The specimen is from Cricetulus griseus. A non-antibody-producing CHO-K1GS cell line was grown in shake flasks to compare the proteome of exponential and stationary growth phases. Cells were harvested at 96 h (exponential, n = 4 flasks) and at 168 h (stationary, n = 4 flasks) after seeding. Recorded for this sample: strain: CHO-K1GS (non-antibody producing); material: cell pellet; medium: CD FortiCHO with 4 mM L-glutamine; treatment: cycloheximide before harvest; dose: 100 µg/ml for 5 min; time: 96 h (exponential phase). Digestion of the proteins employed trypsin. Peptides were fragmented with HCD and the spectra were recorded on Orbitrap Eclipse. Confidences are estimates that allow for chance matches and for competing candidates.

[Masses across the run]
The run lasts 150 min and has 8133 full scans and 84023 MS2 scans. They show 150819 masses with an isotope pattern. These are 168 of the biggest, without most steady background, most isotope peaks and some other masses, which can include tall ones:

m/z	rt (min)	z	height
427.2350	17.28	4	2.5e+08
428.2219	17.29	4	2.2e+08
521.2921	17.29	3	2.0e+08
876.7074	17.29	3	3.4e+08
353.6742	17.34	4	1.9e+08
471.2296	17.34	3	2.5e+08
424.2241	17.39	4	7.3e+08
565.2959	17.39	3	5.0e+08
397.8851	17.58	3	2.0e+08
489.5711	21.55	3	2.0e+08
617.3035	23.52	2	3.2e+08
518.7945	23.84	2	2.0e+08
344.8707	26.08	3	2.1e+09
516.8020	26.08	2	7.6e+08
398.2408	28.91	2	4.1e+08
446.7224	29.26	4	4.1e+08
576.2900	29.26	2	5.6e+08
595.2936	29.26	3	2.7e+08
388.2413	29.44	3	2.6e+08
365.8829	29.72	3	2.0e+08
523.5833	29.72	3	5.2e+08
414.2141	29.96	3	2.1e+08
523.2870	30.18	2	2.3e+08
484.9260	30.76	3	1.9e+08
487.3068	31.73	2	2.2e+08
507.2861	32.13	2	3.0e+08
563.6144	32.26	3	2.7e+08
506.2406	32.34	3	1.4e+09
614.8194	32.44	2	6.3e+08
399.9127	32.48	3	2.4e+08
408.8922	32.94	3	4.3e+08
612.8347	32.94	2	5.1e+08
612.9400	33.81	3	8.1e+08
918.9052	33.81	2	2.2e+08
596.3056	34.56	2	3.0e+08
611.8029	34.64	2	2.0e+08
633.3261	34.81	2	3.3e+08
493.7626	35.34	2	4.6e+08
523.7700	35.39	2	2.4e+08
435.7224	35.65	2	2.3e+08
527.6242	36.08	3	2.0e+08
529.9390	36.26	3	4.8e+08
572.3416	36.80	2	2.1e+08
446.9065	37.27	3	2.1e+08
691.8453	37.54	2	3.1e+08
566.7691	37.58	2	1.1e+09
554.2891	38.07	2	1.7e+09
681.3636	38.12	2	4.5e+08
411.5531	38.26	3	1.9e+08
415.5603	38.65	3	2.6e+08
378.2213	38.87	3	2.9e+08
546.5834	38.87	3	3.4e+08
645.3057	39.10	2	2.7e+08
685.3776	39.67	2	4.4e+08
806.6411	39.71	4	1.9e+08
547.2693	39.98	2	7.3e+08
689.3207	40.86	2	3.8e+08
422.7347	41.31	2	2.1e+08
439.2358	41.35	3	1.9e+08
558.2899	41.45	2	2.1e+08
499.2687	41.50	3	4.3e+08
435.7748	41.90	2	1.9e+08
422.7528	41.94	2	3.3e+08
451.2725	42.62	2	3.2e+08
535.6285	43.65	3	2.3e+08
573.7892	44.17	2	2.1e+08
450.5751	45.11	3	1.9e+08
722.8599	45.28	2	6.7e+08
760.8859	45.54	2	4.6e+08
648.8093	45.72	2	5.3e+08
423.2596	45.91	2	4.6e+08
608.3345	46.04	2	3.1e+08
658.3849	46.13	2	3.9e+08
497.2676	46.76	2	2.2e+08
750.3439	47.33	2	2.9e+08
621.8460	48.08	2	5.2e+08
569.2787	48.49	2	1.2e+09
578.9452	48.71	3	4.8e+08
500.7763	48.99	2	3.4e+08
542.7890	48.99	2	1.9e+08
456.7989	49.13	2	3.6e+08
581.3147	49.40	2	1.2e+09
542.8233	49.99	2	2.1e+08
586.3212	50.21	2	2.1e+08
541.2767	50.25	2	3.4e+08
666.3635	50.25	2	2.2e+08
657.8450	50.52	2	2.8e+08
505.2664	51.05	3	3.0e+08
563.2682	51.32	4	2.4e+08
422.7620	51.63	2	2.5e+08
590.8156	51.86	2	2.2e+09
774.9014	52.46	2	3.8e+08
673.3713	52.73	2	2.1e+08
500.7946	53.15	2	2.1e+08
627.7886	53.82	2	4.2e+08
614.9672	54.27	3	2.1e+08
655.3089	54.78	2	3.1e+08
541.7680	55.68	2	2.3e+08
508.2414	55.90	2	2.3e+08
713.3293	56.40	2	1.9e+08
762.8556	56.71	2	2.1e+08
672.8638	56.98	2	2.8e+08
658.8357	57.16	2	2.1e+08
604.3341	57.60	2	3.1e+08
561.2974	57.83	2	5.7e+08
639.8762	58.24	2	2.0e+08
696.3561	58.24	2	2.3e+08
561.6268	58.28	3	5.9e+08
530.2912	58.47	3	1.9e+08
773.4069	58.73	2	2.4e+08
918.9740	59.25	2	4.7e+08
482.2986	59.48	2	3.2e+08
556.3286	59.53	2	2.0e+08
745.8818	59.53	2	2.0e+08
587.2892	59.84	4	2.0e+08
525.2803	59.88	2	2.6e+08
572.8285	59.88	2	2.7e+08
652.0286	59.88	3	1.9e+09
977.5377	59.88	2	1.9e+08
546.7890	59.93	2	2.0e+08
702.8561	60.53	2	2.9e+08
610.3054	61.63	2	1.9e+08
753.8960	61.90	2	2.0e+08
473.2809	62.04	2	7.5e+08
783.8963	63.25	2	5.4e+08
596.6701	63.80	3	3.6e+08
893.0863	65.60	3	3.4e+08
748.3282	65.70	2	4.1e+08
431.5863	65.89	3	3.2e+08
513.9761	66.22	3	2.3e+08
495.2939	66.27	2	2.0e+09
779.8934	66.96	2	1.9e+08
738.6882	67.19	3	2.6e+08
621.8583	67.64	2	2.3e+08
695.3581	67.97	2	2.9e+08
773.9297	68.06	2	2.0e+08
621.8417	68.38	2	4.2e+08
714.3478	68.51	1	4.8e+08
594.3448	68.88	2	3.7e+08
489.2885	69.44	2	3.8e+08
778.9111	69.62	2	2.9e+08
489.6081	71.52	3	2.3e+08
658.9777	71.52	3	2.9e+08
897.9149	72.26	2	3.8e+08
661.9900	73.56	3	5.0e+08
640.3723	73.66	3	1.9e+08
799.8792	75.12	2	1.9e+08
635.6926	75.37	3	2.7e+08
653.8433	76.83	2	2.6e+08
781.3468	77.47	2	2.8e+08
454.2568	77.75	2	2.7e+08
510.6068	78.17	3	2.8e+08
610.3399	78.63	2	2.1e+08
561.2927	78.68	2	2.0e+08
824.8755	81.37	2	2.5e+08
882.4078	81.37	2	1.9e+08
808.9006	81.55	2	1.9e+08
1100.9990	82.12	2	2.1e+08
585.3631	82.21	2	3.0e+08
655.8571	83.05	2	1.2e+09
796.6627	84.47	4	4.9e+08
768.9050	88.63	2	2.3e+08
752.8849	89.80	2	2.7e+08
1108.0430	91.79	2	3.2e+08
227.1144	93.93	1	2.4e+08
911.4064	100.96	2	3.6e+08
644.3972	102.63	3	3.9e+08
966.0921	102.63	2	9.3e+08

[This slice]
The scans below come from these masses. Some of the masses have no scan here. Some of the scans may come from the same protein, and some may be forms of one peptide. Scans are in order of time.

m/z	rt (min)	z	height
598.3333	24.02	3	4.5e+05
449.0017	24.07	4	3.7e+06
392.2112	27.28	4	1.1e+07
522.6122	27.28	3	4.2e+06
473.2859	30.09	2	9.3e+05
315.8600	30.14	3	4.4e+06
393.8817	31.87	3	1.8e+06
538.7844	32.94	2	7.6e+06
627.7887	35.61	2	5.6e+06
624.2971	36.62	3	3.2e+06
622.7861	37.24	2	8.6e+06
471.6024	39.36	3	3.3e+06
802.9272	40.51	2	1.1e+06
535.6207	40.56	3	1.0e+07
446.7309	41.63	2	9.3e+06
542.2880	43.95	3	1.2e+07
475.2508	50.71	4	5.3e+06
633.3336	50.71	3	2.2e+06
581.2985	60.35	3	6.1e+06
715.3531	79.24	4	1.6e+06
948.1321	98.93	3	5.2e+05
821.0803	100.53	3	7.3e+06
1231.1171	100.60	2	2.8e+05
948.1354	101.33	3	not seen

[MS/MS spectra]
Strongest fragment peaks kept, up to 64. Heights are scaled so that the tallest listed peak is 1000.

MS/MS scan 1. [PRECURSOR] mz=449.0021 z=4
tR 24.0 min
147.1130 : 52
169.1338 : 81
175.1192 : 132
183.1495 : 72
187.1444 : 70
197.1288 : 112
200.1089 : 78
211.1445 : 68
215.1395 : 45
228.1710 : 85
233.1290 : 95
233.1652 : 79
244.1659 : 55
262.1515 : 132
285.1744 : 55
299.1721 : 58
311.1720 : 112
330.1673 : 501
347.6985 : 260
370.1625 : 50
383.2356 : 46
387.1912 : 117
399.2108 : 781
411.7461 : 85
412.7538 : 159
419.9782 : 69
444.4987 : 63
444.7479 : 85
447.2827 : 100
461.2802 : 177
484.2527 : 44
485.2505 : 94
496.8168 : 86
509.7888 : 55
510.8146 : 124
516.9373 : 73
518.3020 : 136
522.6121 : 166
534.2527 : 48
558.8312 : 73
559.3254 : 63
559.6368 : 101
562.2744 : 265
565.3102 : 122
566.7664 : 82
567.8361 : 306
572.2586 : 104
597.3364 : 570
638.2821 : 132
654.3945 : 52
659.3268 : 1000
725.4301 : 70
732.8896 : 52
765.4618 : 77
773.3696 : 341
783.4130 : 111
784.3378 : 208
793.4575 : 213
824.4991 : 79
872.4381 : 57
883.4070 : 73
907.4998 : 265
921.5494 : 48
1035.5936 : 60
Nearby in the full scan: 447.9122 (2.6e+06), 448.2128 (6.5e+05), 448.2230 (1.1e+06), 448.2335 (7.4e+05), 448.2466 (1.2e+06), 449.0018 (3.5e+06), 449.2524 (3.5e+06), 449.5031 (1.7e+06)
Peak identities:
169.13: internal PV-CO
175.12: y1
197.13: internal PV
200.11: y3++
211.14: b2-NH3
228.17: b2
262.15: y2
299.17: b5-NH3++
311.17: internal PVN
330.17: y5++
347.70: b6-NH3++
387.19: y6++
399.21: y3
412.75: b7++
444.50: precursor-H2O++++
444.75: precursor-NH3++++
461.28: b8++
484.25: internal TERP
485.25: y8++
510.81: b9++
522.61: y13+++
558.83: b10-H2O++
559.33: b10-NH3++
562.27: y4
565.31: y14+++
567.84: b10++
597.34: b5-NH3
659.33: y5
732.89: y12++
773.37: y6
783.41: y13++
824.50: b7
872.44: y7
921.55: b8
Top candidate: VKTERPLPVNPYHSR [99%]
Protein: NADH dehydrogenase [ubiquinone] 1 alpha subcomplex subunit 8 (Ndufa8, G3IBT8)

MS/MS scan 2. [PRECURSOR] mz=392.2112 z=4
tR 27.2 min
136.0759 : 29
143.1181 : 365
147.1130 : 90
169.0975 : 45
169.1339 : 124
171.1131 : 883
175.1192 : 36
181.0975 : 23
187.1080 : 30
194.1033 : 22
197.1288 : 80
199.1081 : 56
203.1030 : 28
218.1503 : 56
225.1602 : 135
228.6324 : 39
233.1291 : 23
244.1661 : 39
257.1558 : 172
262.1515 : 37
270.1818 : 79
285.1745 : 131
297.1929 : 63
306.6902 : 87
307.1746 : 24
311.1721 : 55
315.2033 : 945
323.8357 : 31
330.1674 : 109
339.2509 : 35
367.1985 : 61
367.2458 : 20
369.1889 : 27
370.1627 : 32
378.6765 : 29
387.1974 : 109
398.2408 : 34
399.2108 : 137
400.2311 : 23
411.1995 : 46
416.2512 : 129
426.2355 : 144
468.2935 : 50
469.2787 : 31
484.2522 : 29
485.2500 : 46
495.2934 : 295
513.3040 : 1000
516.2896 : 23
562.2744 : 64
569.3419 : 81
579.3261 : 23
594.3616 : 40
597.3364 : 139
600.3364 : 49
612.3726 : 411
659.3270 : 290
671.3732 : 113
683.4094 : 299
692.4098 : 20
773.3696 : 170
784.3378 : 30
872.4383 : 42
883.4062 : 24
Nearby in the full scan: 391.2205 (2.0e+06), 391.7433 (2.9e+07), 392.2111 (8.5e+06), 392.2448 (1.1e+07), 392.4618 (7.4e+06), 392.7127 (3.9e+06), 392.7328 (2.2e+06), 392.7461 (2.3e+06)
Relative to scan 1, this peptide measures about 227.16 Da lighter. Recurring here: that scan's y2, y3, y4, y5, y5++, y6, y7 and y8++. Shifted by that mass: that scan's b7 to 597.34 (b5 here).
Peak identities:
136.08: Imm-Y
175.12: y1
194.10: b3++
203.10: a2
262.15: y2
323.84: y8+++
330.17: y5++
369.19: b3-H2O
378.68: y6-NH3++
387.20: b3
399.21: y3
484.25: b4
485.25: y8++
562.27: y4
569.34: a5
579.33: b5-H2O
597.34: b5
659.33: y5
773.37: y6
872.44: y7
Top candidate: TERPLPVNPYHSR [99%]
Protein: NADH dehydrogenase [ubiquinone] 1 alpha subcomplex subunit 8 (Ndufa8, G3IBT8)
Likely also present: VAVPTPAK/2 at m/z 391.74, with y1 147.11, b2 171.11, y2 218.15, b3 270.18, y3 315.20, y4 416.25, y5 513.30, y6 612.37, y7 683.41

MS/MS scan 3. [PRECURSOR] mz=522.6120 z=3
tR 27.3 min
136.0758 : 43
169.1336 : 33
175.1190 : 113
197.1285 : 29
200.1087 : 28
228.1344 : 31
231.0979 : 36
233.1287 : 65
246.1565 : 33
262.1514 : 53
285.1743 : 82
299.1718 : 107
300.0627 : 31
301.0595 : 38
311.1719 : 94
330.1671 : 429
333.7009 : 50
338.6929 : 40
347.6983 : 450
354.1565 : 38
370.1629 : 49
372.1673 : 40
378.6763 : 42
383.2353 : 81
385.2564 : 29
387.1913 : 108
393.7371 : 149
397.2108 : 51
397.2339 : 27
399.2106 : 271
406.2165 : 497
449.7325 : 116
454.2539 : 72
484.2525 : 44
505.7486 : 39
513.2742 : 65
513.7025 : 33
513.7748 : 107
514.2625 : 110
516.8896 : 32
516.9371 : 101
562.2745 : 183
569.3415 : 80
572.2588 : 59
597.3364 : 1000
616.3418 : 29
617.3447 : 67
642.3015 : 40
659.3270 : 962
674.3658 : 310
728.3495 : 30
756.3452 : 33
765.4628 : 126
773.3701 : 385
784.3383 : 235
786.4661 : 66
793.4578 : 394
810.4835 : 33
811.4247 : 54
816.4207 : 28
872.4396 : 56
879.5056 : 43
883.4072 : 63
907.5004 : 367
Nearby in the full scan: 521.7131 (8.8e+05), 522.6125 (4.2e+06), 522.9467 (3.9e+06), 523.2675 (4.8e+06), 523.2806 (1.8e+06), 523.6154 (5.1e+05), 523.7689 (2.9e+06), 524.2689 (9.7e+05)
Same neutral mass as scan 2, at another charge and at about the same time. Shared peaks include that scan's y1, y2, y3, y4, y5, y5++, y6 and y7.
Peak identities:
136.08: Imm-Y
169.13: internal PV-CO
175.12: y1
197.13: internal PV
200.11: y3++
231.10: b2
262.15: y2
299.17: b5++
311.17: internal PVN
330.17: y5++
338.69: b6-H2O++
347.70: b6++
378.68: y6-NH3++
397.23: b7++
399.21: y3
454.25: b8++
484.25: b4
516.94: precursor-NH3+++
562.27: y4
569.34: a5
597.34: b5
642.30: y5-NH3
659.33: y5
756.35: y6-NH3
765.46: a7
773.37: y6
793.46: b7
872.44: y7
879.51: a8
907.50: b8
Top candidate: TERPLPVNPYHSR [99%]
Protein: NADH dehydrogenase [ubiquinone] 1 alpha subcomplex subunit 8 (Ndufa8, G3IBT8)
Likely also present: FSHGTMPLR/2 at m/z 523.27, with b3 372.17, y3 385.26, y5 617.34, y6 674.37, y7 811.42

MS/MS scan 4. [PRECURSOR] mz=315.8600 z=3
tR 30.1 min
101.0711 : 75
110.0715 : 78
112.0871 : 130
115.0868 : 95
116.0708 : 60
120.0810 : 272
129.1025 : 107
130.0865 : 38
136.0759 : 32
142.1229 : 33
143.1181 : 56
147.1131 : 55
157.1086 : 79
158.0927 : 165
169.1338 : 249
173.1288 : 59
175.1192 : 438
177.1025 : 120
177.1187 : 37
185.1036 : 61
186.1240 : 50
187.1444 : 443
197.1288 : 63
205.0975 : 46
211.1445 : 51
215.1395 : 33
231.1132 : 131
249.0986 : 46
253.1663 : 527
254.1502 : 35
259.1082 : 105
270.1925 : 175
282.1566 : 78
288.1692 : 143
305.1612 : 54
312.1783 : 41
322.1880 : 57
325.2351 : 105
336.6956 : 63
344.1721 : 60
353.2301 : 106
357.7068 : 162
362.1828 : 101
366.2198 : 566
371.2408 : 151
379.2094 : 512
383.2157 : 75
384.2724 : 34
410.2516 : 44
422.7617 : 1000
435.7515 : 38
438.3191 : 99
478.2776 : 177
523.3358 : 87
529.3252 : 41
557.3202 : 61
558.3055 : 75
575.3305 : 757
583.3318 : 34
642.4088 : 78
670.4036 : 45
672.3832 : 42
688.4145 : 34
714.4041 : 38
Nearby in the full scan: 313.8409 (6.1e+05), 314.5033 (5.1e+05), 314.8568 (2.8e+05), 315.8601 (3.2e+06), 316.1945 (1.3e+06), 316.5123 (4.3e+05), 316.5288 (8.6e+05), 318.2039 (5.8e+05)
Peak identities:
112.09: Imm-R-NH3
120.08: Imm-F
157.11: y1-H2O
158.09: y1-NH3
175.12: y1
177.10: internal GF-CO
177.12: b3-H2O++
186.12: b3++
187.14: a2
197.13: b2-H2O
205.10: internal GF
215.14: b2
254.15: internal PVG
270.19: internal LR
288.17: y5++
305.16: y2-NH3
322.19: y2
353.23: b3-H2O
357.71: y6-NH3++
362.18: y3-NH3
366.22: y6++
371.24: b3
379.21: y3
410.25: internal RPVG
422.76: y7++
478.28: y4
558.31: y5-NH3
575.33: y5
714.40: y6-NH3
Top candidate: TLRPVGFR [99%]
Protein: Integrin beta (A0A8C2MXH5)

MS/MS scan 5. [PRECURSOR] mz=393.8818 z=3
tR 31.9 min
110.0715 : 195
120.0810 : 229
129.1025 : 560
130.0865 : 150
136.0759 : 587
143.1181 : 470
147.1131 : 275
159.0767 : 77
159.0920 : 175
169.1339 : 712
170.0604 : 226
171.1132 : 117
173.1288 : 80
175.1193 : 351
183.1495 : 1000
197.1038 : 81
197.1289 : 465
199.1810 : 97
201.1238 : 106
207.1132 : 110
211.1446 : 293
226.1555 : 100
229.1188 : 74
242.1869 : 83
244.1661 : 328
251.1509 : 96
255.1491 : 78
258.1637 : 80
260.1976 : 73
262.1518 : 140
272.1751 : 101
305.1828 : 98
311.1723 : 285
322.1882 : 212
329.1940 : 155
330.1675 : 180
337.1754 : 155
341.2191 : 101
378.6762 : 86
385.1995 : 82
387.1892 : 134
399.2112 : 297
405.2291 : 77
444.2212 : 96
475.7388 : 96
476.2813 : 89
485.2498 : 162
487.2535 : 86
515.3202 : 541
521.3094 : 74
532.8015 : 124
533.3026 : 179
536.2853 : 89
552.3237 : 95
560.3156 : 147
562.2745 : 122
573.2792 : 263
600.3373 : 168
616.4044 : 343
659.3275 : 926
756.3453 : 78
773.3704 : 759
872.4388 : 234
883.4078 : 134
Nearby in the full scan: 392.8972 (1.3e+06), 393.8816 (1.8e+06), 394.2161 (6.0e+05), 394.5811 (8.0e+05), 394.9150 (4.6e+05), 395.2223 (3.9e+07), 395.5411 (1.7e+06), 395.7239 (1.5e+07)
Compared with scan 3, this peptide measures about 386.19 Da lighter. The peaks in common include that scan's y1, y2, y3, y4, y5, y5++, y6 and y7. Shifted by that mass: that scan's b5 to 211.14 (b2 here), b8 to 521.31 (b5 here).
Peak identities:
110.07: Imm-H
136.08: Imm-Y
175.12: y1
183.15: a2
211.14: b2
262.15: y2
311.17: internal PVN
330.17: y5++
378.68: y6-NH3++
387.19: y6++
399.21: y3
485.25: y8++
521.31: b5
562.27: y4
659.33: y5
756.35: y6-NH3
773.37: y6
872.44: y7
Top candidate: PLPVNPYHSR [99%]
Protein: NADH dehydrogenase [ubiquinone] 1 alpha subcomplex subunit 8 (Ndufa8, G3IBT8)

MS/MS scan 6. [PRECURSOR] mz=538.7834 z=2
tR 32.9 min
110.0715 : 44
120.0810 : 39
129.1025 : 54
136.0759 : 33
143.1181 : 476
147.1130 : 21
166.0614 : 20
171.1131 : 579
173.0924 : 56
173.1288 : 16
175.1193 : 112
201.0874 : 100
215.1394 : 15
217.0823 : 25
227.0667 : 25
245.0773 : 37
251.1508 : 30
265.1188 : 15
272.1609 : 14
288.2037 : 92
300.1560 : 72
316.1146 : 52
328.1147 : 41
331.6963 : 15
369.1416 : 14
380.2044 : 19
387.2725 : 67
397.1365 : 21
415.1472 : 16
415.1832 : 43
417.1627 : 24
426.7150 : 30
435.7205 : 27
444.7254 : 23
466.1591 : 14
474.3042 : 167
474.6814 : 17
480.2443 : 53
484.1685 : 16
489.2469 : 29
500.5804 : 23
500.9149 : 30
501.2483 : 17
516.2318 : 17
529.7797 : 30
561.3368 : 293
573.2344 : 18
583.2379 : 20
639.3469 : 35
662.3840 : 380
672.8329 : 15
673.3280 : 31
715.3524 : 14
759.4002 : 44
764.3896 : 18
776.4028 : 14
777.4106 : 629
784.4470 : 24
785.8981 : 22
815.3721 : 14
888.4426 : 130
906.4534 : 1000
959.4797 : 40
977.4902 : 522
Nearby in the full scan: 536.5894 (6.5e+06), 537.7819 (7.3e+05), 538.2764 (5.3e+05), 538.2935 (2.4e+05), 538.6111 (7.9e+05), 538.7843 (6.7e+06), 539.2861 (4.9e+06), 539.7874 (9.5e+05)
Peak identities:
143.12: a2
171.11: b2
173.09: internal AE-CO
175.12: y1
201.09: internal AE
217.08: internal DT
227.07: internal ED-H2O
245.08: internal ED
272.16: a3
288.20: y2
300.16: b3
316.11: internal AED
331.70: y6++
380.20: y7-H2O++
387.27: y3
415.18: b4
417.16: internal AEDT
444.73: y8-H2O++
474.30: y4
480.24: y9-H2O++
489.25: y9++
516.23: b5
529.78: precursor-H2O++
561.34: y5
662.38: y6
759.40: y7-H2O
777.41: y7
888.44: y8-H2O
906.45: y8
959.48: y9-H2O
977.49: y9
Top candidate: VAEDTSSVLR [99%]
Protein: Propionyl-CoA carboxylase alpha chain, mitochondrial (Pcca, A0A8C2M6S9)

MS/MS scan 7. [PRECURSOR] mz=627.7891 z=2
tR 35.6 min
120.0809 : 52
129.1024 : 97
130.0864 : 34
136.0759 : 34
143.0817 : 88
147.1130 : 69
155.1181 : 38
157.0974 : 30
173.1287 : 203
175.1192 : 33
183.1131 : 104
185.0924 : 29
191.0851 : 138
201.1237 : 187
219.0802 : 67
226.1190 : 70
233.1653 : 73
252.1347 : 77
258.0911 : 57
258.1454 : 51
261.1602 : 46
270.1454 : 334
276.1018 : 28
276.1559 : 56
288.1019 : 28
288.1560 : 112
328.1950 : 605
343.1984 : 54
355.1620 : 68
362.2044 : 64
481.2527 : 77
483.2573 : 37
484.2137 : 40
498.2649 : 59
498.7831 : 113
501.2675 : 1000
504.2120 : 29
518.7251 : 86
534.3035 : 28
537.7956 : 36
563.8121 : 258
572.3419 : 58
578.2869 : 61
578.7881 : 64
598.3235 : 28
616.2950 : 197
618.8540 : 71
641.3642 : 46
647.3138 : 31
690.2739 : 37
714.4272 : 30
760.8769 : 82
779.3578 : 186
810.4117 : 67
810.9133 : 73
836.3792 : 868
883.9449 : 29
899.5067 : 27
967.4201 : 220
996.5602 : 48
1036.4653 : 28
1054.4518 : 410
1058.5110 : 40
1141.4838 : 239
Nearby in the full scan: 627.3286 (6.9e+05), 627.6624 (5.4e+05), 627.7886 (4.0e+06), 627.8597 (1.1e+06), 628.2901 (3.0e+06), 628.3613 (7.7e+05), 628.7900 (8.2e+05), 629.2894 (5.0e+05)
Peak identities:
129.10: y1-H2O
130.09: y1-NH3
136.08: Imm-Y
147.11: y1
173.13: a2
183.11: b2-H2O
191.09: internal SM-CO
201.12: b2
219.08: internal SM
226.12: internal PQ
258.09: internal SMG-H2O
258.15: y2-H2O
270.15: b3-H2O
276.10: internal SMG
276.16: y2
288.16: b3
355.16: internal PQE
483.26: y4-H2O
484.21: y8++
501.27: y4
504.21: internal YDPQ
518.73: y9-H2O++
616.30: y5
779.36: y6
836.38: y7
967.42: y8
1054.45: y9
1141.48: y10
Top candidate: LSSMGYDPQEK [99%]
Protein: Propionyl-CoA carboxylase alpha chain, mitochondrial (Pcca, A0A8C2M6S9)

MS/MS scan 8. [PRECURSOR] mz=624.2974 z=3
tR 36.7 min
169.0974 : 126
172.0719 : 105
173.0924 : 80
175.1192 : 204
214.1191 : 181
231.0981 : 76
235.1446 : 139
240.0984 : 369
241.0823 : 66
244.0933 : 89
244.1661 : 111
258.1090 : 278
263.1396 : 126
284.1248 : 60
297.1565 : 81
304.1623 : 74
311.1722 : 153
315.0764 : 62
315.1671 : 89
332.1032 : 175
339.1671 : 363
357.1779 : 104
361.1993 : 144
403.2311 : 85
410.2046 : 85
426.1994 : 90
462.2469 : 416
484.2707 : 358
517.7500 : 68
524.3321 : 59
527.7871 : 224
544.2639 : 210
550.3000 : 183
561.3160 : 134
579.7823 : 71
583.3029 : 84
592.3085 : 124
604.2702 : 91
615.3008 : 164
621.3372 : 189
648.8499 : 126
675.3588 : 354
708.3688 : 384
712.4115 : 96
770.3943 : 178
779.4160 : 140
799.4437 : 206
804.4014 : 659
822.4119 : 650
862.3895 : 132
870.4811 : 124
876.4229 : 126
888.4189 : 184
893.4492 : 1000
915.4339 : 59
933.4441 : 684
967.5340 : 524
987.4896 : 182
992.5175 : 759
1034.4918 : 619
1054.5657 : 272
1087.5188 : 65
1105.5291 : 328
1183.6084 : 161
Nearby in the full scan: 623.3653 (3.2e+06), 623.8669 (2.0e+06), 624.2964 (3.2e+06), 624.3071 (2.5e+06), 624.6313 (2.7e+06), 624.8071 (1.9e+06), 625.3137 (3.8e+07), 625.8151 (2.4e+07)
Peak identities:
172.07: b2
175.12: y1
244.09: internal GGE
315.08: b3-NH3
332.10: b3
357.18: internal GGEI
484.27: y9++
524.33: y4
527.79: y10++
583.30: y11-H2O++
592.31: y11++
648.85: y12++
712.41: y6
770.39: y15++
799.44: y7
870.48: y8
967.53: y9
1054.57: y10
1183.61: y11
Top candidate: NGC[Carbamidomethyl]GGEIESPASSTHVLR [99%]
Protein: Integrin beta (A0A8C2MXH5)

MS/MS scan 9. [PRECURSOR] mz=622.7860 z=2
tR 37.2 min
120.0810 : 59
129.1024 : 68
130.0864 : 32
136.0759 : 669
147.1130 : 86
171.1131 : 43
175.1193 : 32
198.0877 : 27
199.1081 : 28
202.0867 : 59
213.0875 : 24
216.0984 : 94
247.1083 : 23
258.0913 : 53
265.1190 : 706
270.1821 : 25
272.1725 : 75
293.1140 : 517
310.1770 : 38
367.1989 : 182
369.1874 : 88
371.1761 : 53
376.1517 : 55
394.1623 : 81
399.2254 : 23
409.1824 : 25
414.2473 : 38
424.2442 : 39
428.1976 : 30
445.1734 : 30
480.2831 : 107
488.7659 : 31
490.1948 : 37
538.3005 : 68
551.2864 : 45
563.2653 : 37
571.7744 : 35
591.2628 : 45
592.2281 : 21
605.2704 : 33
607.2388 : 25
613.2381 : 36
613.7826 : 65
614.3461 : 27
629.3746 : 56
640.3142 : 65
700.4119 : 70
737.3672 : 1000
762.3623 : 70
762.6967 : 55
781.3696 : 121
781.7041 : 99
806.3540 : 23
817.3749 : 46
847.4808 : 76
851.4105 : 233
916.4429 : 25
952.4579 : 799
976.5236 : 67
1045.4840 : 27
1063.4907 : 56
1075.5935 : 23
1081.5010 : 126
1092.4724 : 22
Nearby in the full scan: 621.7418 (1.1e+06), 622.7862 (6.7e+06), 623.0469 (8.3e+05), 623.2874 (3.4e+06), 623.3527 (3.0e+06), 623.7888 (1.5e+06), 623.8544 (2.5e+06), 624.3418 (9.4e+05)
Peak identities:
129.10: y1-H2O
130.09: y1-NH3
136.08: Imm-Y
147.11: y1
198.09: internal TN-H2O
216.10: internal TN
258.09: internal PC[Carbamidomethyl]
265.12: a2
293.11: b2
310.18: y2
367.20: y3
369.19: y6++
371.18: internal PC[Carbamidomethyl]I
376.15: b3-H2O
394.16: b3
428.20: internal PC[Carbamidomethyl]IG
480.28: y4
490.19: b4-H2O
591.26: internal PC[Carbamidomethyl]IGY
613.78: precursor-H2O++
640.31: y5
737.37: y6
851.41: y7
952.46: y8
1063.49: y9-H2O
1081.50: y9
Top candidate: YETNPC[Carbamidomethyl]IGYK [99%]
Protein: Integrin beta (A0A8C2MXH5)
Likely also present: GIVEFASKPAAR/2 at m/z 623.35, with b2 171.11, y1 175.12, b3 270.18, b4 399.23, y4 414.25, y6 629.37, y7 700.41, y8 847.48, y9 976.52, y10 1075.59

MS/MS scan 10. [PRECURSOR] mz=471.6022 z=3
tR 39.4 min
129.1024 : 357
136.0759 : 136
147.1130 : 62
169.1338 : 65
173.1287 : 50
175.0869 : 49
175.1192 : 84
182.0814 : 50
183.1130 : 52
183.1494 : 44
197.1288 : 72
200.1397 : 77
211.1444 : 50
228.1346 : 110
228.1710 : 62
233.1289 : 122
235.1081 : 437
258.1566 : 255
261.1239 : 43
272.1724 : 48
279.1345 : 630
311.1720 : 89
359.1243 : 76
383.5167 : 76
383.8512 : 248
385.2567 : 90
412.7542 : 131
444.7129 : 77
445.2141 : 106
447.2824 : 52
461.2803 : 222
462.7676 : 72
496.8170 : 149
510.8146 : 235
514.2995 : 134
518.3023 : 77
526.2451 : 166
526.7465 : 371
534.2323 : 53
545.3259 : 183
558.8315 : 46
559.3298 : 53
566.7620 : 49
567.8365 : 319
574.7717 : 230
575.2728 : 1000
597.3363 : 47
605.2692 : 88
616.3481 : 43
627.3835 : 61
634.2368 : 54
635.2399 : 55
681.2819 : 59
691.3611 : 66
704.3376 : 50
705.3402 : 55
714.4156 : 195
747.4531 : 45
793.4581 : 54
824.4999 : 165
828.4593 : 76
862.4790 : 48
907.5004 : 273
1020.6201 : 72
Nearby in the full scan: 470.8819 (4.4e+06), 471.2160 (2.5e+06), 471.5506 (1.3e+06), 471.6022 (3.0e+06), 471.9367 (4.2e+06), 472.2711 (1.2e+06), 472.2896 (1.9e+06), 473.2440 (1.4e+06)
Compared with scan 1, the neutral mass is about 380.19 Da lighter. The peaks in common include scan 1's b2, b7, b7++, b8++, b9++ and b10++. Shifted by that mass: that scan's y4 to 182.08 (y1 here), y5 to 279.13 (y2 here).
Peak identities:
136.08: Imm-Y
182.08: y1
211.14: b2-NH3
228.17: b2
261.12: y2-H2O
279.13: y2
311.17: internal PVN
412.75: b7++
461.28: b8++
510.81: b9++
558.83: b10-H2O++
559.33: b10-H2O++ isotope
567.84: b10++
597.34: b5-NH3
824.50: b7
1020.62: b9
Top candidate: VKTERPLPVNPY [99%]
Protein: NADH dehydrogenase [ubiquinone] 1 alpha subcomplex subunit 8 (Ndufa8, G3IBT8)

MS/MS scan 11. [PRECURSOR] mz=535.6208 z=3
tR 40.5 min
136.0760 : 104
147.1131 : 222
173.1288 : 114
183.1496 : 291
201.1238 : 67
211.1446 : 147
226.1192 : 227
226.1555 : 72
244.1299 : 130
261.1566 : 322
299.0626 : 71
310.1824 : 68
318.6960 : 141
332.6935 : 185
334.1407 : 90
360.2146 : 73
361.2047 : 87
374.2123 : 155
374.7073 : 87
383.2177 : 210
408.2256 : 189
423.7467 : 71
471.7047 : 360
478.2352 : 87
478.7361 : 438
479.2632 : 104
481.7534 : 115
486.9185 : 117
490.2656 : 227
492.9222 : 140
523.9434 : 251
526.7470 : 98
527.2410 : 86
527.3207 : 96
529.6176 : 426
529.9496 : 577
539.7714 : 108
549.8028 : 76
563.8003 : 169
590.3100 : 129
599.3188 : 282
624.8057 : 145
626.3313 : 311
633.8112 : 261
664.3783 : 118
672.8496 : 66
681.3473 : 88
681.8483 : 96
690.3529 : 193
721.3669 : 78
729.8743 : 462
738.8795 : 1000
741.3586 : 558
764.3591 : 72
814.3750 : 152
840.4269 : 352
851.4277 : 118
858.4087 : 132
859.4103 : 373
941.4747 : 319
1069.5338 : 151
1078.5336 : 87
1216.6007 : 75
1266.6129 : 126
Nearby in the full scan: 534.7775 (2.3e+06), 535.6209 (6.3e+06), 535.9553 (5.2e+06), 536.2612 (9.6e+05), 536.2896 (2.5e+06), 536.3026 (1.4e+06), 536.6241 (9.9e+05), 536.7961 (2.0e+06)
Peak identities:
147.11: y1
173.13: internal IS-CO
183.15: internal PI-CO
201.12: internal IS
211.14: internal PI
226.16: b2
244.13: y2-NH3
261.16: y2
332.69: b6++
334.14: internal DFA
374.21: b7-H2O++
374.71: b7-NH3++
383.22: b7++
408.23: y3
423.75: b8-H2O++
479.26: y4
481.75: b9-NH3++
490.27: b9++
492.92: y13+++
527.32: b5
529.62: precursor-H2O+++
529.95: precursor-NH3+++
539.77: y9++
563.80: b10++
590.31: b11-H2O++
599.32: b11++
624.81: y11-H2O++
626.33: y5
633.81: y11++
664.38: b6
672.85: b12++
681.35: y12-H2O++
681.85: y12-H2O++ isotope
690.35: y12++
721.37: b13-NH3++
729.87: b13++
738.88: y13++
741.36: y6
840.43: y7
941.47: y8
1078.53: y9
1266.61: y11
Top candidate: KPISTHTVDFAFNK [99%]
Protein: Integrin beta (A0A8C2MXH5)

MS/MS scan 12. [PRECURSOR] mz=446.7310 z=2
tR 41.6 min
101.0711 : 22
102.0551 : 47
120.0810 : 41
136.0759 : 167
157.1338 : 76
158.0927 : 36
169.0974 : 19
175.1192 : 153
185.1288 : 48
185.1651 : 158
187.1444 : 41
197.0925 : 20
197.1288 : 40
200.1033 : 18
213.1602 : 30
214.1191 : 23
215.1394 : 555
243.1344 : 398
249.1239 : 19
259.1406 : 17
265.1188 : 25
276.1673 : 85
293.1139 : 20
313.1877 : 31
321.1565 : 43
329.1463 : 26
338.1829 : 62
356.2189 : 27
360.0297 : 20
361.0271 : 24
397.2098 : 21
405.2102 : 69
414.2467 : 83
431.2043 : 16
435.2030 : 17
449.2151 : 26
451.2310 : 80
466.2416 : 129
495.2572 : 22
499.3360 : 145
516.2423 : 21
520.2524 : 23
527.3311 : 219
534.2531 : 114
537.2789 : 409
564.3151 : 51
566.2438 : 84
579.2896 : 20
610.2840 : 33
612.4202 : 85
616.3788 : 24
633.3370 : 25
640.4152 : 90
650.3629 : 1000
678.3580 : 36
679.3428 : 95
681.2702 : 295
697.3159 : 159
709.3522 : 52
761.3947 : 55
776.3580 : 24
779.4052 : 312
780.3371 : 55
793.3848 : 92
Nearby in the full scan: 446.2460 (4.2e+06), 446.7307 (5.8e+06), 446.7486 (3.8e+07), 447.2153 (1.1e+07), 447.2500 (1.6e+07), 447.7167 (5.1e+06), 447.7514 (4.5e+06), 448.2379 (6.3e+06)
Peak identities:
158.09: y1-NH3
175.12: y1
197.09: b2-NH3
214.12: b2
329.15: b3
564.32: y5
679.34: y6
776.36: y7-NH3
793.38: y7
Top candidate: VNDSKSSR [50%]
Protein: Coagulation factor V (I79_016163, G3HYM2), if the peptide is right
Likely also present: RISGLIYEETR/3 at m/z 446.25, with y2 276.17, y3 405.21, b4 414.25, b5 527.33, y4 534.25, b6 640.42, y5 697.32

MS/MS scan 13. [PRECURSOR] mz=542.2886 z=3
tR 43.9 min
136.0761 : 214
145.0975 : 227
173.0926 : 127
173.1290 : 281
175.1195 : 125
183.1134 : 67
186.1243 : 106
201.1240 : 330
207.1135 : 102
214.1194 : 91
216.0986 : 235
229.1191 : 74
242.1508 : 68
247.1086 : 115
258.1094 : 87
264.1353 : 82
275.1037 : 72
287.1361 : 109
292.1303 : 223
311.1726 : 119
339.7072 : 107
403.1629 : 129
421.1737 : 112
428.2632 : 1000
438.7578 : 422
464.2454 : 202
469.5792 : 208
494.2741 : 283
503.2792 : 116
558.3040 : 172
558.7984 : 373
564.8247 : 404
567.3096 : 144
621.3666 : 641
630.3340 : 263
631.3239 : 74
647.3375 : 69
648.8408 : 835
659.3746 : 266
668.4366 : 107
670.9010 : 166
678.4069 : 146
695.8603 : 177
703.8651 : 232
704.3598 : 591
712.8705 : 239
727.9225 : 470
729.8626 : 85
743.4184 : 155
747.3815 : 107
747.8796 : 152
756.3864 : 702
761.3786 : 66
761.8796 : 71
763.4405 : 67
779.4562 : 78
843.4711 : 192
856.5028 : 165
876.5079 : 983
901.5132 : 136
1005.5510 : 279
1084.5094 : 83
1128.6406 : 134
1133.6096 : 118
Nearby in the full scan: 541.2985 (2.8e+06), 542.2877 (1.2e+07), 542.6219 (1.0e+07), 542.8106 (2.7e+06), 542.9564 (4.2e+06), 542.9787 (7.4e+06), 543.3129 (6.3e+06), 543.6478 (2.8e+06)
Peak identities:
136.08: Imm-Y
173.13: a2
175.12: y1
183.11: b2-H2O
201.12: b2
216.10: internal SQ
258.11: internal QE
264.14: internal QY-CO
292.13: internal QY
311.17: b3-H2O
339.71: y6++
403.16: internal YQE-H2O
421.17: internal YQE
428.26: y4
438.76: y8++
494.27: y9-H2O++
503.28: y9++
558.30: y10-H2O++
558.80: y10-NH3++
567.31: y10++
648.84: y11++
678.41: y6
703.87: y12-H2O++
704.36: y12-NH3++
712.87: y12++
747.38: y13-H2O++
747.88: y13-NH3++
756.39: y13++
779.46: y7
876.51: y8
1005.55: y9
1084.51: b9
1133.61: y10
Top candidate: LSQYQEPTHLPGVR [99%]
Protein: Propionyl-CoA carboxylase alpha chain, mitochondrial (Pcca, A0A8C2M6S9)
Likely also present: TANVLGAVNKPLSSAGK/3 at m/z 542.98, with b2 173.09, b3 287.14, y7 659.37, y9 901.51, y12 1128.64

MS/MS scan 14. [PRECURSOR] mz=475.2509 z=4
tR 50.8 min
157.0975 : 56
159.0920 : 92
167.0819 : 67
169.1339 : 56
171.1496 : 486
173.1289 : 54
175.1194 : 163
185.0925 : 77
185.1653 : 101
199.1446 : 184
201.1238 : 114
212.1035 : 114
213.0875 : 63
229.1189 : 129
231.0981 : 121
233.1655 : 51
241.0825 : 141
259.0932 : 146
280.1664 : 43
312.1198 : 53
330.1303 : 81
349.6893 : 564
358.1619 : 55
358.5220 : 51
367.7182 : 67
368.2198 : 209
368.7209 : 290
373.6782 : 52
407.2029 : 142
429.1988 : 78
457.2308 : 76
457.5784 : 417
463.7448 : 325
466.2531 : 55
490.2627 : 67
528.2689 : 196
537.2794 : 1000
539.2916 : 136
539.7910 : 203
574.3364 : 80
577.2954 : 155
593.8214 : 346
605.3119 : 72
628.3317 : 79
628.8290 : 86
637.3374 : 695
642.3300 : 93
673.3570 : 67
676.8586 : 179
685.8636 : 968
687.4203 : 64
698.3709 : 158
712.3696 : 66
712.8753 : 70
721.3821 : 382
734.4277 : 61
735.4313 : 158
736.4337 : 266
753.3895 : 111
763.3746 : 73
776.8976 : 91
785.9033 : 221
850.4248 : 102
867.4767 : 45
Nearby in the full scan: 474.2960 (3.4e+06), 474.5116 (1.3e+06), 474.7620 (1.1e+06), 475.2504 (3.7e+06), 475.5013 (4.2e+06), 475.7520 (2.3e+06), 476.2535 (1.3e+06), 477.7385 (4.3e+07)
Peak identities:
157.10: internal PS-CO
167.08: internal PS-H2O
171.15: a2
173.13: internal SI-CO
175.12: y1
185.09: internal PS
199.14: b2
201.12: internal SI
213.09: internal ET-H2O
229.12: internal VE
231.10: internal ET
241.08: internal EE-H2O
259.09: internal EE
312.12: internal EEA-H2O
330.13: internal EEA
349.69: y5++
358.16: internal VEE
358.52: y8+++
407.20: y6++
429.20: internal VEEA
457.23: b4
457.58: y11+++
463.74: y7++
528.27: b5
537.28: y8++
593.82: y9++
628.33: y10-H2O++
628.83: y10-NH3++
637.34: y10++
673.36: internal PSIFLD
676.86: y11-H2O++
685.86: y11++
698.37: y5
712.88: y12-NH3++
721.38: y12++
776.90: y13-H2O++
785.90: y13++
850.42: y14++
Top candidate: VVEEAPSIFLDHETRR [99%]
Protein: Propionyl-CoA carboxylase alpha chain, mitochondrial (Pcca, A0A8C2M6S9)

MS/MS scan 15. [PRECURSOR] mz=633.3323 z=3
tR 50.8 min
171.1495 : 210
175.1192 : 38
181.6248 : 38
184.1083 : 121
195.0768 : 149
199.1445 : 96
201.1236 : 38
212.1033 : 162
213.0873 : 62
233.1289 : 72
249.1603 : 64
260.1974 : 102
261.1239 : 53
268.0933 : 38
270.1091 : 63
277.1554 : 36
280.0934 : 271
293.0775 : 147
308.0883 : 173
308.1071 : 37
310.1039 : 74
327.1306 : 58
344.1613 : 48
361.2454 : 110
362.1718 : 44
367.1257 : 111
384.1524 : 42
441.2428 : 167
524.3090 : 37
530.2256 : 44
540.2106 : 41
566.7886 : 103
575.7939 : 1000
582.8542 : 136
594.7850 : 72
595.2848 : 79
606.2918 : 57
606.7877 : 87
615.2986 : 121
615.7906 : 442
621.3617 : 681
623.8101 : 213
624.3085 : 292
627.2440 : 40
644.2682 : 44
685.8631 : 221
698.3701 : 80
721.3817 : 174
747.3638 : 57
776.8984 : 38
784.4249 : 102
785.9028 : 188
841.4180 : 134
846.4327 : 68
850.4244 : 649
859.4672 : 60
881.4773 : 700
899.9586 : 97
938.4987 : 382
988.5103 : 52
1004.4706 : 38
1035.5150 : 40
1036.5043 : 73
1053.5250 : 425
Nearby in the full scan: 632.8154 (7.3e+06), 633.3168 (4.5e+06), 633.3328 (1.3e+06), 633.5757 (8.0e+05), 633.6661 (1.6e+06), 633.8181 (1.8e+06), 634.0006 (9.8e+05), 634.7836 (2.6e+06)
The same neutral mass as scan 14, at another charge and at about the same time. Recurring here: that scan's b2, y1, y5, y11++, y12++, y13++ and y14++.
Peak identities:
171.15: a2
175.12: y1
199.14: b2
685.86: y11++
698.37: y5
721.38: y12++
776.90: y13-H2O++
785.90: y13++
841.42: y14-H2O++
850.42: y14++
899.96: y15++
Top candidate: VVEEAPSIFLDHETRR [90%]
Protein: Propionyl-CoA carboxylase alpha chain, mitochondrial (Pcca, A0A8C2M6S9)

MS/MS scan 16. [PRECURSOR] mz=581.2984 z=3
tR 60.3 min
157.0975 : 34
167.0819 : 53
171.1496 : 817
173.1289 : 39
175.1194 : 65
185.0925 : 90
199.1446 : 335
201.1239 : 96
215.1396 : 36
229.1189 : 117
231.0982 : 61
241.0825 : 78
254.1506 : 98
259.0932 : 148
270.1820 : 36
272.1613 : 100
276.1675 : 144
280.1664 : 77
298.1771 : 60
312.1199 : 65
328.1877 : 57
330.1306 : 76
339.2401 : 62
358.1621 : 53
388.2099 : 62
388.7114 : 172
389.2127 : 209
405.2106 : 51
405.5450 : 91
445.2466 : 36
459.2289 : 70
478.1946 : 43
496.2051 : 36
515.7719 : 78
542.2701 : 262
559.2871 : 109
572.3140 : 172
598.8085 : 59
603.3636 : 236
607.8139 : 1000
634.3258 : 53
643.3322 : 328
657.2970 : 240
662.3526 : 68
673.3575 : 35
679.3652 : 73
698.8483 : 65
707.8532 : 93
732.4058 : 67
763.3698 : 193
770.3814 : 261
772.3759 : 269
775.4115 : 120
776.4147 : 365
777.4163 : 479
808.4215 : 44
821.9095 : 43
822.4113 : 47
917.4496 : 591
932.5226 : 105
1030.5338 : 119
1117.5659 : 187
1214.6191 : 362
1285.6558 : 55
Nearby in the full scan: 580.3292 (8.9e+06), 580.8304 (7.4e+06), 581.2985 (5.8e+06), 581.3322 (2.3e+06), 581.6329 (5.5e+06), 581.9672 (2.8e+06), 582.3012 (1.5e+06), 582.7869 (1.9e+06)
Relative to scan 14, the neutral mass is about 156.10 Da lighter. The peaks in common include that scan's b2 and y1. Shifted by that mass, divided by the ion's charge: scan 14's y5 to 542.27 (y4 here), y8++ to 459.23 (y7++ here), y9++ to 515.77 (y8++ here), y10++ to 559.29 (y9++ here), y11++ to 607.81 (y10++ here).
Peak identities:
157.10: internal PS-CO
167.08: internal PS-H2O
171.15: a2
173.13: internal SI-CO
175.12: y1
185.09: internal PS
199.14: b2
201.12: internal SI
229.12: internal VE
231.10: internal ET
241.08: internal EE-H2O
259.09: internal EE
276.17: y2
280.17: internal PSI-H2O
298.18: internal PSI
312.12: internal EEA-H2O
328.19: b3
330.13: internal EEA
358.16: internal VEE
405.21: y3
445.25: internal PSIF
459.23: y7++
515.77: y8++
542.27: y4
559.29: y9++
598.81: y10-H2O++
607.81: y10++
634.33: y11-H2O++
643.33: y11++
657.30: y5
673.36: internal PSIFLD
698.85: y12-H2O++
707.85: y12++
763.37: y13-H2O++
770.38: y6
772.38: y13++
821.91: y14++
822.41: y14++ isotope
917.45: y7
1030.53: y8
1117.57: y9
1214.62: y10
1285.66: y11
Top candidate: VVEEAPSIFLDHETR [99%]
Protein: Propionyl-CoA carboxylase alpha chain, mitochondrial (Pcca, A0A8C2M6S9)

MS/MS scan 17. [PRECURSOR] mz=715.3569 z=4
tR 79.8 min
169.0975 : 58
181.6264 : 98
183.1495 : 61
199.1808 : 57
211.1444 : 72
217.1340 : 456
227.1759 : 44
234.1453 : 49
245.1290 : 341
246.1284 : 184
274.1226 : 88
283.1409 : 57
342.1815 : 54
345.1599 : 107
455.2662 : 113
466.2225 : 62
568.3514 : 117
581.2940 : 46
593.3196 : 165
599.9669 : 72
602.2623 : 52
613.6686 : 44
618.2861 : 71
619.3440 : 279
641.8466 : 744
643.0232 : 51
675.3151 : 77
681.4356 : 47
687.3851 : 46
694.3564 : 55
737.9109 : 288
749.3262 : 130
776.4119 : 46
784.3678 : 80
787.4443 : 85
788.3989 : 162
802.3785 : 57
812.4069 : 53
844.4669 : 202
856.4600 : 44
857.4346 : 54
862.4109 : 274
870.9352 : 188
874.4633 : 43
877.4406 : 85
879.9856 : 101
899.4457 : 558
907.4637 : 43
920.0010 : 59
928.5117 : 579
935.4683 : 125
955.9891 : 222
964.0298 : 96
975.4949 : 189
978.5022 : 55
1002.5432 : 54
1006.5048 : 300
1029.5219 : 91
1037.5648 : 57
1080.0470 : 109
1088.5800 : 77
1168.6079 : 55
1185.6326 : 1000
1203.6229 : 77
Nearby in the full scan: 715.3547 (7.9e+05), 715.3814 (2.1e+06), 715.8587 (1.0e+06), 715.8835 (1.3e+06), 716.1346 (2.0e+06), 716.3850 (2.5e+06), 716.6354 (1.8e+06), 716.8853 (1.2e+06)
Peak identities:
234.15: y2
342.18: b4
599.97: y17+++
776.41: y7
870.94: y16++
899.45: y17++
907.46: y8
955.99: y18++
975.49: b20++
978.50: y9
1029.52: y19++
1080.05: y20++
Top candidate: AQAAAADVTFIGPDTHAIQAMGDKIESK via the M+2 peak [55%]; or AQ[Deamidated]AAAADVTFIGPDTHAIQAMGDKIESK via the M+1 peak [30%]
A deamidated peptide is hard to tell from a heavier isotope of the unmodified one.
Protein: a variant or close relative of Propionyl-CoA carboxylase alpha chain, mitochondrial (Pcca, A0A8C2M6S9)

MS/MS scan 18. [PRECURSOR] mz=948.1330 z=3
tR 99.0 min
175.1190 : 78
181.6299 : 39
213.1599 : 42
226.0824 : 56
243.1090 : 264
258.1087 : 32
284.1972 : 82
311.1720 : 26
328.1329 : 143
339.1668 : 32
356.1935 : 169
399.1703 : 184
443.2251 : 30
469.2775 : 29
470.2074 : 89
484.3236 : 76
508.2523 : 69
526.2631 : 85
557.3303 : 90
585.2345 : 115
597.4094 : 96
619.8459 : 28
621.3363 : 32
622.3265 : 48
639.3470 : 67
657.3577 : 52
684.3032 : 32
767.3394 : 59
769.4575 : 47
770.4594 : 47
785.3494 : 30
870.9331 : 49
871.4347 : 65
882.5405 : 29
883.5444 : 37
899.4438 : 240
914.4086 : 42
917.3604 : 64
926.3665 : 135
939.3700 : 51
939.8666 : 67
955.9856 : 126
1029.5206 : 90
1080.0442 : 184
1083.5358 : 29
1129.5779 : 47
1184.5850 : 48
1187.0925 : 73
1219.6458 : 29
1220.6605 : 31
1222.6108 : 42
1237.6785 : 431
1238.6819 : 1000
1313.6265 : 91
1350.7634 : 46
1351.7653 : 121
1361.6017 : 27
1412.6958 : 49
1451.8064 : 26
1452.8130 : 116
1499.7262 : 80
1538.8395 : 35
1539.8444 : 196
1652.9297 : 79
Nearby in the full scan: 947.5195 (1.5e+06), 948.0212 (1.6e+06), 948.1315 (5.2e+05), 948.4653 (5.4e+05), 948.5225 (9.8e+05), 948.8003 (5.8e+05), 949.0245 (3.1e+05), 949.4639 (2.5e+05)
Peak identities:
258.11: internal AAD
328.13: b3
399.17: b4
470.21: b5
585.23: b6
684.30: b7
767.34: b8-H2O
785.35: b8
870.93: y16++
871.43: y16++ isotope
899.44: y17++
914.41: b9-H2O
955.99: y18++
1029.52: y19++
1080.04: y20++
1129.58: y21++
1187.09: y22++
1219.65: y11
1222.61: y23++
Top candidate: C[Pyro-carbamidomethyl]LAAADVTFIGPDTHAIQAMGDKIESK [35%]
Protein: Propionyl-CoA carboxylase alpha chain, mitochondrial (Pcca, A0A8C2M6S9), if the peptide is right

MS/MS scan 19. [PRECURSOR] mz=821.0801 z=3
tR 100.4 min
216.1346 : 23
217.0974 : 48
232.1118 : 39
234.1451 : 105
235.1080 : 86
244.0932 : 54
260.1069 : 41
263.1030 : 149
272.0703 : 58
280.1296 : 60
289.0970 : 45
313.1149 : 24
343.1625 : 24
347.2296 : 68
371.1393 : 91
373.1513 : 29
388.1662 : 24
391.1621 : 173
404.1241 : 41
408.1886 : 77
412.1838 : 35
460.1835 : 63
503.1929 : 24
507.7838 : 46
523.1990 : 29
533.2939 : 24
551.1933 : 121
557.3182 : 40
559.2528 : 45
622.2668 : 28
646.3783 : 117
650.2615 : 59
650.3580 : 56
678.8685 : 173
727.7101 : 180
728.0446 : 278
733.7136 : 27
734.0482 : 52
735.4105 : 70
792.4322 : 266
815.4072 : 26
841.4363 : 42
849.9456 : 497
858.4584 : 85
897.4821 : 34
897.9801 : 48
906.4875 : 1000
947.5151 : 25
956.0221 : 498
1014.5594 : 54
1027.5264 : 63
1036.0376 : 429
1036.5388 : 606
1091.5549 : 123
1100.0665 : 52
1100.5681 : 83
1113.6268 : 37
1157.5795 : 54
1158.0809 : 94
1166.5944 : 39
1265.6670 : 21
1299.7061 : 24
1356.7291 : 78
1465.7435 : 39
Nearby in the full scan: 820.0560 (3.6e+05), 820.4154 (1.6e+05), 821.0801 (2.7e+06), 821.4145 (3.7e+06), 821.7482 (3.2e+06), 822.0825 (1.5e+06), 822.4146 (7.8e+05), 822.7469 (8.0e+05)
Peak identities:
216.13: y2-H2O
232.11: internal C[Carbamidomethyl]V-CO
234.15: y2
235.11: a2
244.09: internal DQ
260.11: internal C[Carbamidomethyl]V
263.10: b2
289.10: internal QC[Carbamidomethyl]
343.16: internal LDN
347.23: y3
373.15: b3-H2O
388.17: internal QC[Carbamidomethyl]V
391.16: b3
404.12: internal DQC[Carbamidomethyl]
503.19: internal DQC[Carbamidomethyl]V
507.78: y9++
523.20: a4
533.29: y5
551.19: b4
557.32: y10++
622.27: a5
646.38: y6
650.26: b5
650.36: y11++
678.87: y12++
733.71: y19+++
734.05: y19+++ isotope
735.41: y13++
792.43: y14++
815.41: precursor-NH3+++
841.44: y8-NH3
849.95: y15++
858.46: y8
897.48: y16-H2O++
897.98: y16-NH3++
906.49: y16++
947.52: y17-NH3++
956.02: y17++
1014.56: y9
1027.53: y18-NH3++
1036.04: y18++
1036.54: y18++ isotope
1091.55: y19-NH3++
1100.07: y19++
1100.57: y19++ isotope
1113.63: y10
1157.58: y20++
1158.08: y20++ isotope
1299.71: y11
1356.73: y12
Top candidate: FDQC[Carbamidomethyl]VLDNLGWVRPDLGELSK [99%]
Protein: NADH dehydrogenase [ubiquinone] 1 alpha subcomplex subunit 8 (Ndufa8, G3IBT8)

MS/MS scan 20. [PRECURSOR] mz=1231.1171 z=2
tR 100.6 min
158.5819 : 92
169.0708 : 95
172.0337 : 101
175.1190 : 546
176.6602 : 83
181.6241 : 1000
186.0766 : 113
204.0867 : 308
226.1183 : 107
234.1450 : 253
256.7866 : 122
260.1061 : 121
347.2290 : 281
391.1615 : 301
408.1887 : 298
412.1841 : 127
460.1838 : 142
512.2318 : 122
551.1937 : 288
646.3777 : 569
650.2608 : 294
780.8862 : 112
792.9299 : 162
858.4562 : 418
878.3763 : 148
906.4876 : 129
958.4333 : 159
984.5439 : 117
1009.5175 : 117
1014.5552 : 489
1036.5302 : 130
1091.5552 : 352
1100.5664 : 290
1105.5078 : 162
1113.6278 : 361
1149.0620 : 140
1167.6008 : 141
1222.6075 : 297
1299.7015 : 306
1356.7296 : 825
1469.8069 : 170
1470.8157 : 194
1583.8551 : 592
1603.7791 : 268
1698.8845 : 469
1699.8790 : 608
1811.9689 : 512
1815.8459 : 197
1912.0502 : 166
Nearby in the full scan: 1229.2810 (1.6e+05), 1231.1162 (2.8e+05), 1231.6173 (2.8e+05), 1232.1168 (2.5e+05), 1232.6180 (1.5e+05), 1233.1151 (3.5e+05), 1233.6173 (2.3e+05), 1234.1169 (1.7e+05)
Same neutral mass as scan 19, in a different charge state and at about the same time. The peaks in common include scan 19's y3, y6, y8, y9, y10, y11, y12 and y16++.
Peak identities:
234.15: y2
260.11: internal C[Carbamidomethyl]V
347.23: y3
391.16: b3
512.23: internal PDLGE
551.19: b4
646.38: y6
650.26: b5
858.46: y8
878.38: b7
906.49: y16++
1014.56: y9
1091.56: y19-NH3++
1105.51: b9
1113.63: y10
1149.06: b20-H2O++
1222.61: precursor-NH3++
1299.70: y11
1356.73: y12
1469.81: y13
1470.82: y13 isotope
1583.86: y14
1603.78: b13
1698.88: y15
1699.88: y15 isotope
1811.97: y16
1815.85: b15
Top candidate: FDQC[Carbamidomethyl]VLDNLGWVRPDLGELSK [99%]
Protein: NADH dehydrogenase [ubiquinone] 1 alpha subcomplex subunit 8 (Ndufa8, G3IBT8)

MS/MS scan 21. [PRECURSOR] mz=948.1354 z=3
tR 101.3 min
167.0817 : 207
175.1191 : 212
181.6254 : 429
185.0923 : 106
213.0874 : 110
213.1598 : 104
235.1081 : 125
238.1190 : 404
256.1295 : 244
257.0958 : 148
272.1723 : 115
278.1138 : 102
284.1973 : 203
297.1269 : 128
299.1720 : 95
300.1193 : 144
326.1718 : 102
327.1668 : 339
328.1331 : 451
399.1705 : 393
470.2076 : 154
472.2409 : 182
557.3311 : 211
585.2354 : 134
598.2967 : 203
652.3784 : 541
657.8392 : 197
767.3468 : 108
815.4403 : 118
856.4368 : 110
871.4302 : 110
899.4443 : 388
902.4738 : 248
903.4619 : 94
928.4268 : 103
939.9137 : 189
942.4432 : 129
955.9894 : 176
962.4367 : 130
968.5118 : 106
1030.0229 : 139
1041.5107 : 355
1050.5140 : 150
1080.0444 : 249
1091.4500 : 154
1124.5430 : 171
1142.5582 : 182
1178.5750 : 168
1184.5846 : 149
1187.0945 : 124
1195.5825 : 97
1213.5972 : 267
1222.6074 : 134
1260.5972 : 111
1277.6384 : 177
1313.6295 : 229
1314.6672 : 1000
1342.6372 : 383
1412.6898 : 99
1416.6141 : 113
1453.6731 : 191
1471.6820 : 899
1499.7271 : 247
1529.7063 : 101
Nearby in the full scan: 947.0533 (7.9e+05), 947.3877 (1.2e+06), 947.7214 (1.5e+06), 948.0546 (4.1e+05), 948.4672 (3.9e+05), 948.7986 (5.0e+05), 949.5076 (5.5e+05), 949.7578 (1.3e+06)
Peak identities:
257.10: b2
328.13: b3
399.17: b4
470.21: b5
585.24: b6
767.35: b8-H2O
899.44: y17++
955.99: y18++
1080.04: y20++
1178.58: y22-NH3++
1187.09: y22++
1213.60: y23-H2O++
1222.61: y23++
Top candidate: C[Pyro-carbamidomethyl]LAAADVTFIGPDTHAIQAMGDKIESK [40%]
Protein: Propionyl-CoA carboxylase alpha chain, mitochondrial (Pcca, A0A8C2M6S9), if the peptide is right

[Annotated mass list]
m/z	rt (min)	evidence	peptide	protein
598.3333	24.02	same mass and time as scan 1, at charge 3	VKTERPLPVNPYHSR	Ndufa8
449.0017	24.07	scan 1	VKTERPLPVNPYHSR	Ndufa8
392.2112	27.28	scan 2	TERPLPVNPYHSR	Ndufa8
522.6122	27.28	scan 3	TERPLPVNPYHSR	Ndufa8
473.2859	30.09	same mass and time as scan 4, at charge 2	TLRPVGFR	Integrin beta (A0A8C2MXH5)
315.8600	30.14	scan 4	TLRPVGFR	Integrin beta (A0A8C2MXH5)
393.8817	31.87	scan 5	PLPVNPYHSR	Ndufa8
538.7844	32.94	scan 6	VAEDTSSVLR	Pcca
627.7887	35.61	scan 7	LSSMGYDPQEK	Pcca
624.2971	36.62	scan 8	NGC[Carbamidomethyl]GGEIESPASSTHVLR	Integrin beta (A0A8C2MXH5)
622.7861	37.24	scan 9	YETNPC[Carbamidomethyl]IGYK	Integrin beta (A0A8C2MXH5)
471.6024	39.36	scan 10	VKTERPLPVNPY	Ndufa8
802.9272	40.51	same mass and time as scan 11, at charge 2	KPISTHTVDFAFNK	Integrin beta (A0A8C2MXH5)
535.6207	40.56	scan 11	KPISTHTVDFAFNK	Integrin beta (A0A8C2MXH5)
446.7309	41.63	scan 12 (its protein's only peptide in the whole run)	VNDSKSSR (only a guess)	Coagulation factor V (G3HYM2), if the peptide is right (rests on one peptide)
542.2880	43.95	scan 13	LSQYQEPTHLPGVR	Pcca
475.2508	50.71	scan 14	VVEEAPSIFLDHETRR	Pcca
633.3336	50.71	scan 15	VVEEAPSIFLDHETRR	Pcca
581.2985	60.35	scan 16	VVEEAPSIFLDHETR	Pcca
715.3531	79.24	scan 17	AQAAAADVTFIGPDTHAIQAMGDKIESK via the M+2 peak (uncertain)	a variant or close relative of Pcca
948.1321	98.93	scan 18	C[Pyro-carbamidomethyl]LAAADVTFIGPDTHAIQAMGDKIESK (only a guess)	Pcca, if the peptide is right
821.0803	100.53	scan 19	FDQC[Carbamidomethyl]VLDNLGWVRPDLGELSK	Ndufa8
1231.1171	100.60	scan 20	FDQC[Carbamidomethyl]VLDNLGWVRPDLGELSK	Ndufa8
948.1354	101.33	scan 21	C[Pyro-carbamidomethyl]LAAADVTFIGPDTHAIQAMGDKIESK (only a guess)	Pcca, if the peptide is right

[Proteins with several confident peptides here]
- Scans 1, 2, 3, 5, 10, 19 and 20: 5 peptides of NADH dehydrogenase [ubiquinone] 1 alpha subcomplex subunit 8 (Ndufa8, G3IBT8). These scans cover residues 107-127 and 131-145 of its 172 residues.
- Scans 4, 8, 9 and 11: 4 peptides of Integrin beta (A0A8C2MXH5). These scans cover residues 73-90, 197-206, 443-450 and 776-789 of its 799 residues.
- Scans 6, 7, 13, 14, 15, 16 and 17: 6 peptides of Propionyl-CoA carboxylase alpha chain, mitochondrial (Pcca, A0A8C2M6S9) or of its close relatives. Scans 18 and 21 may belong here too.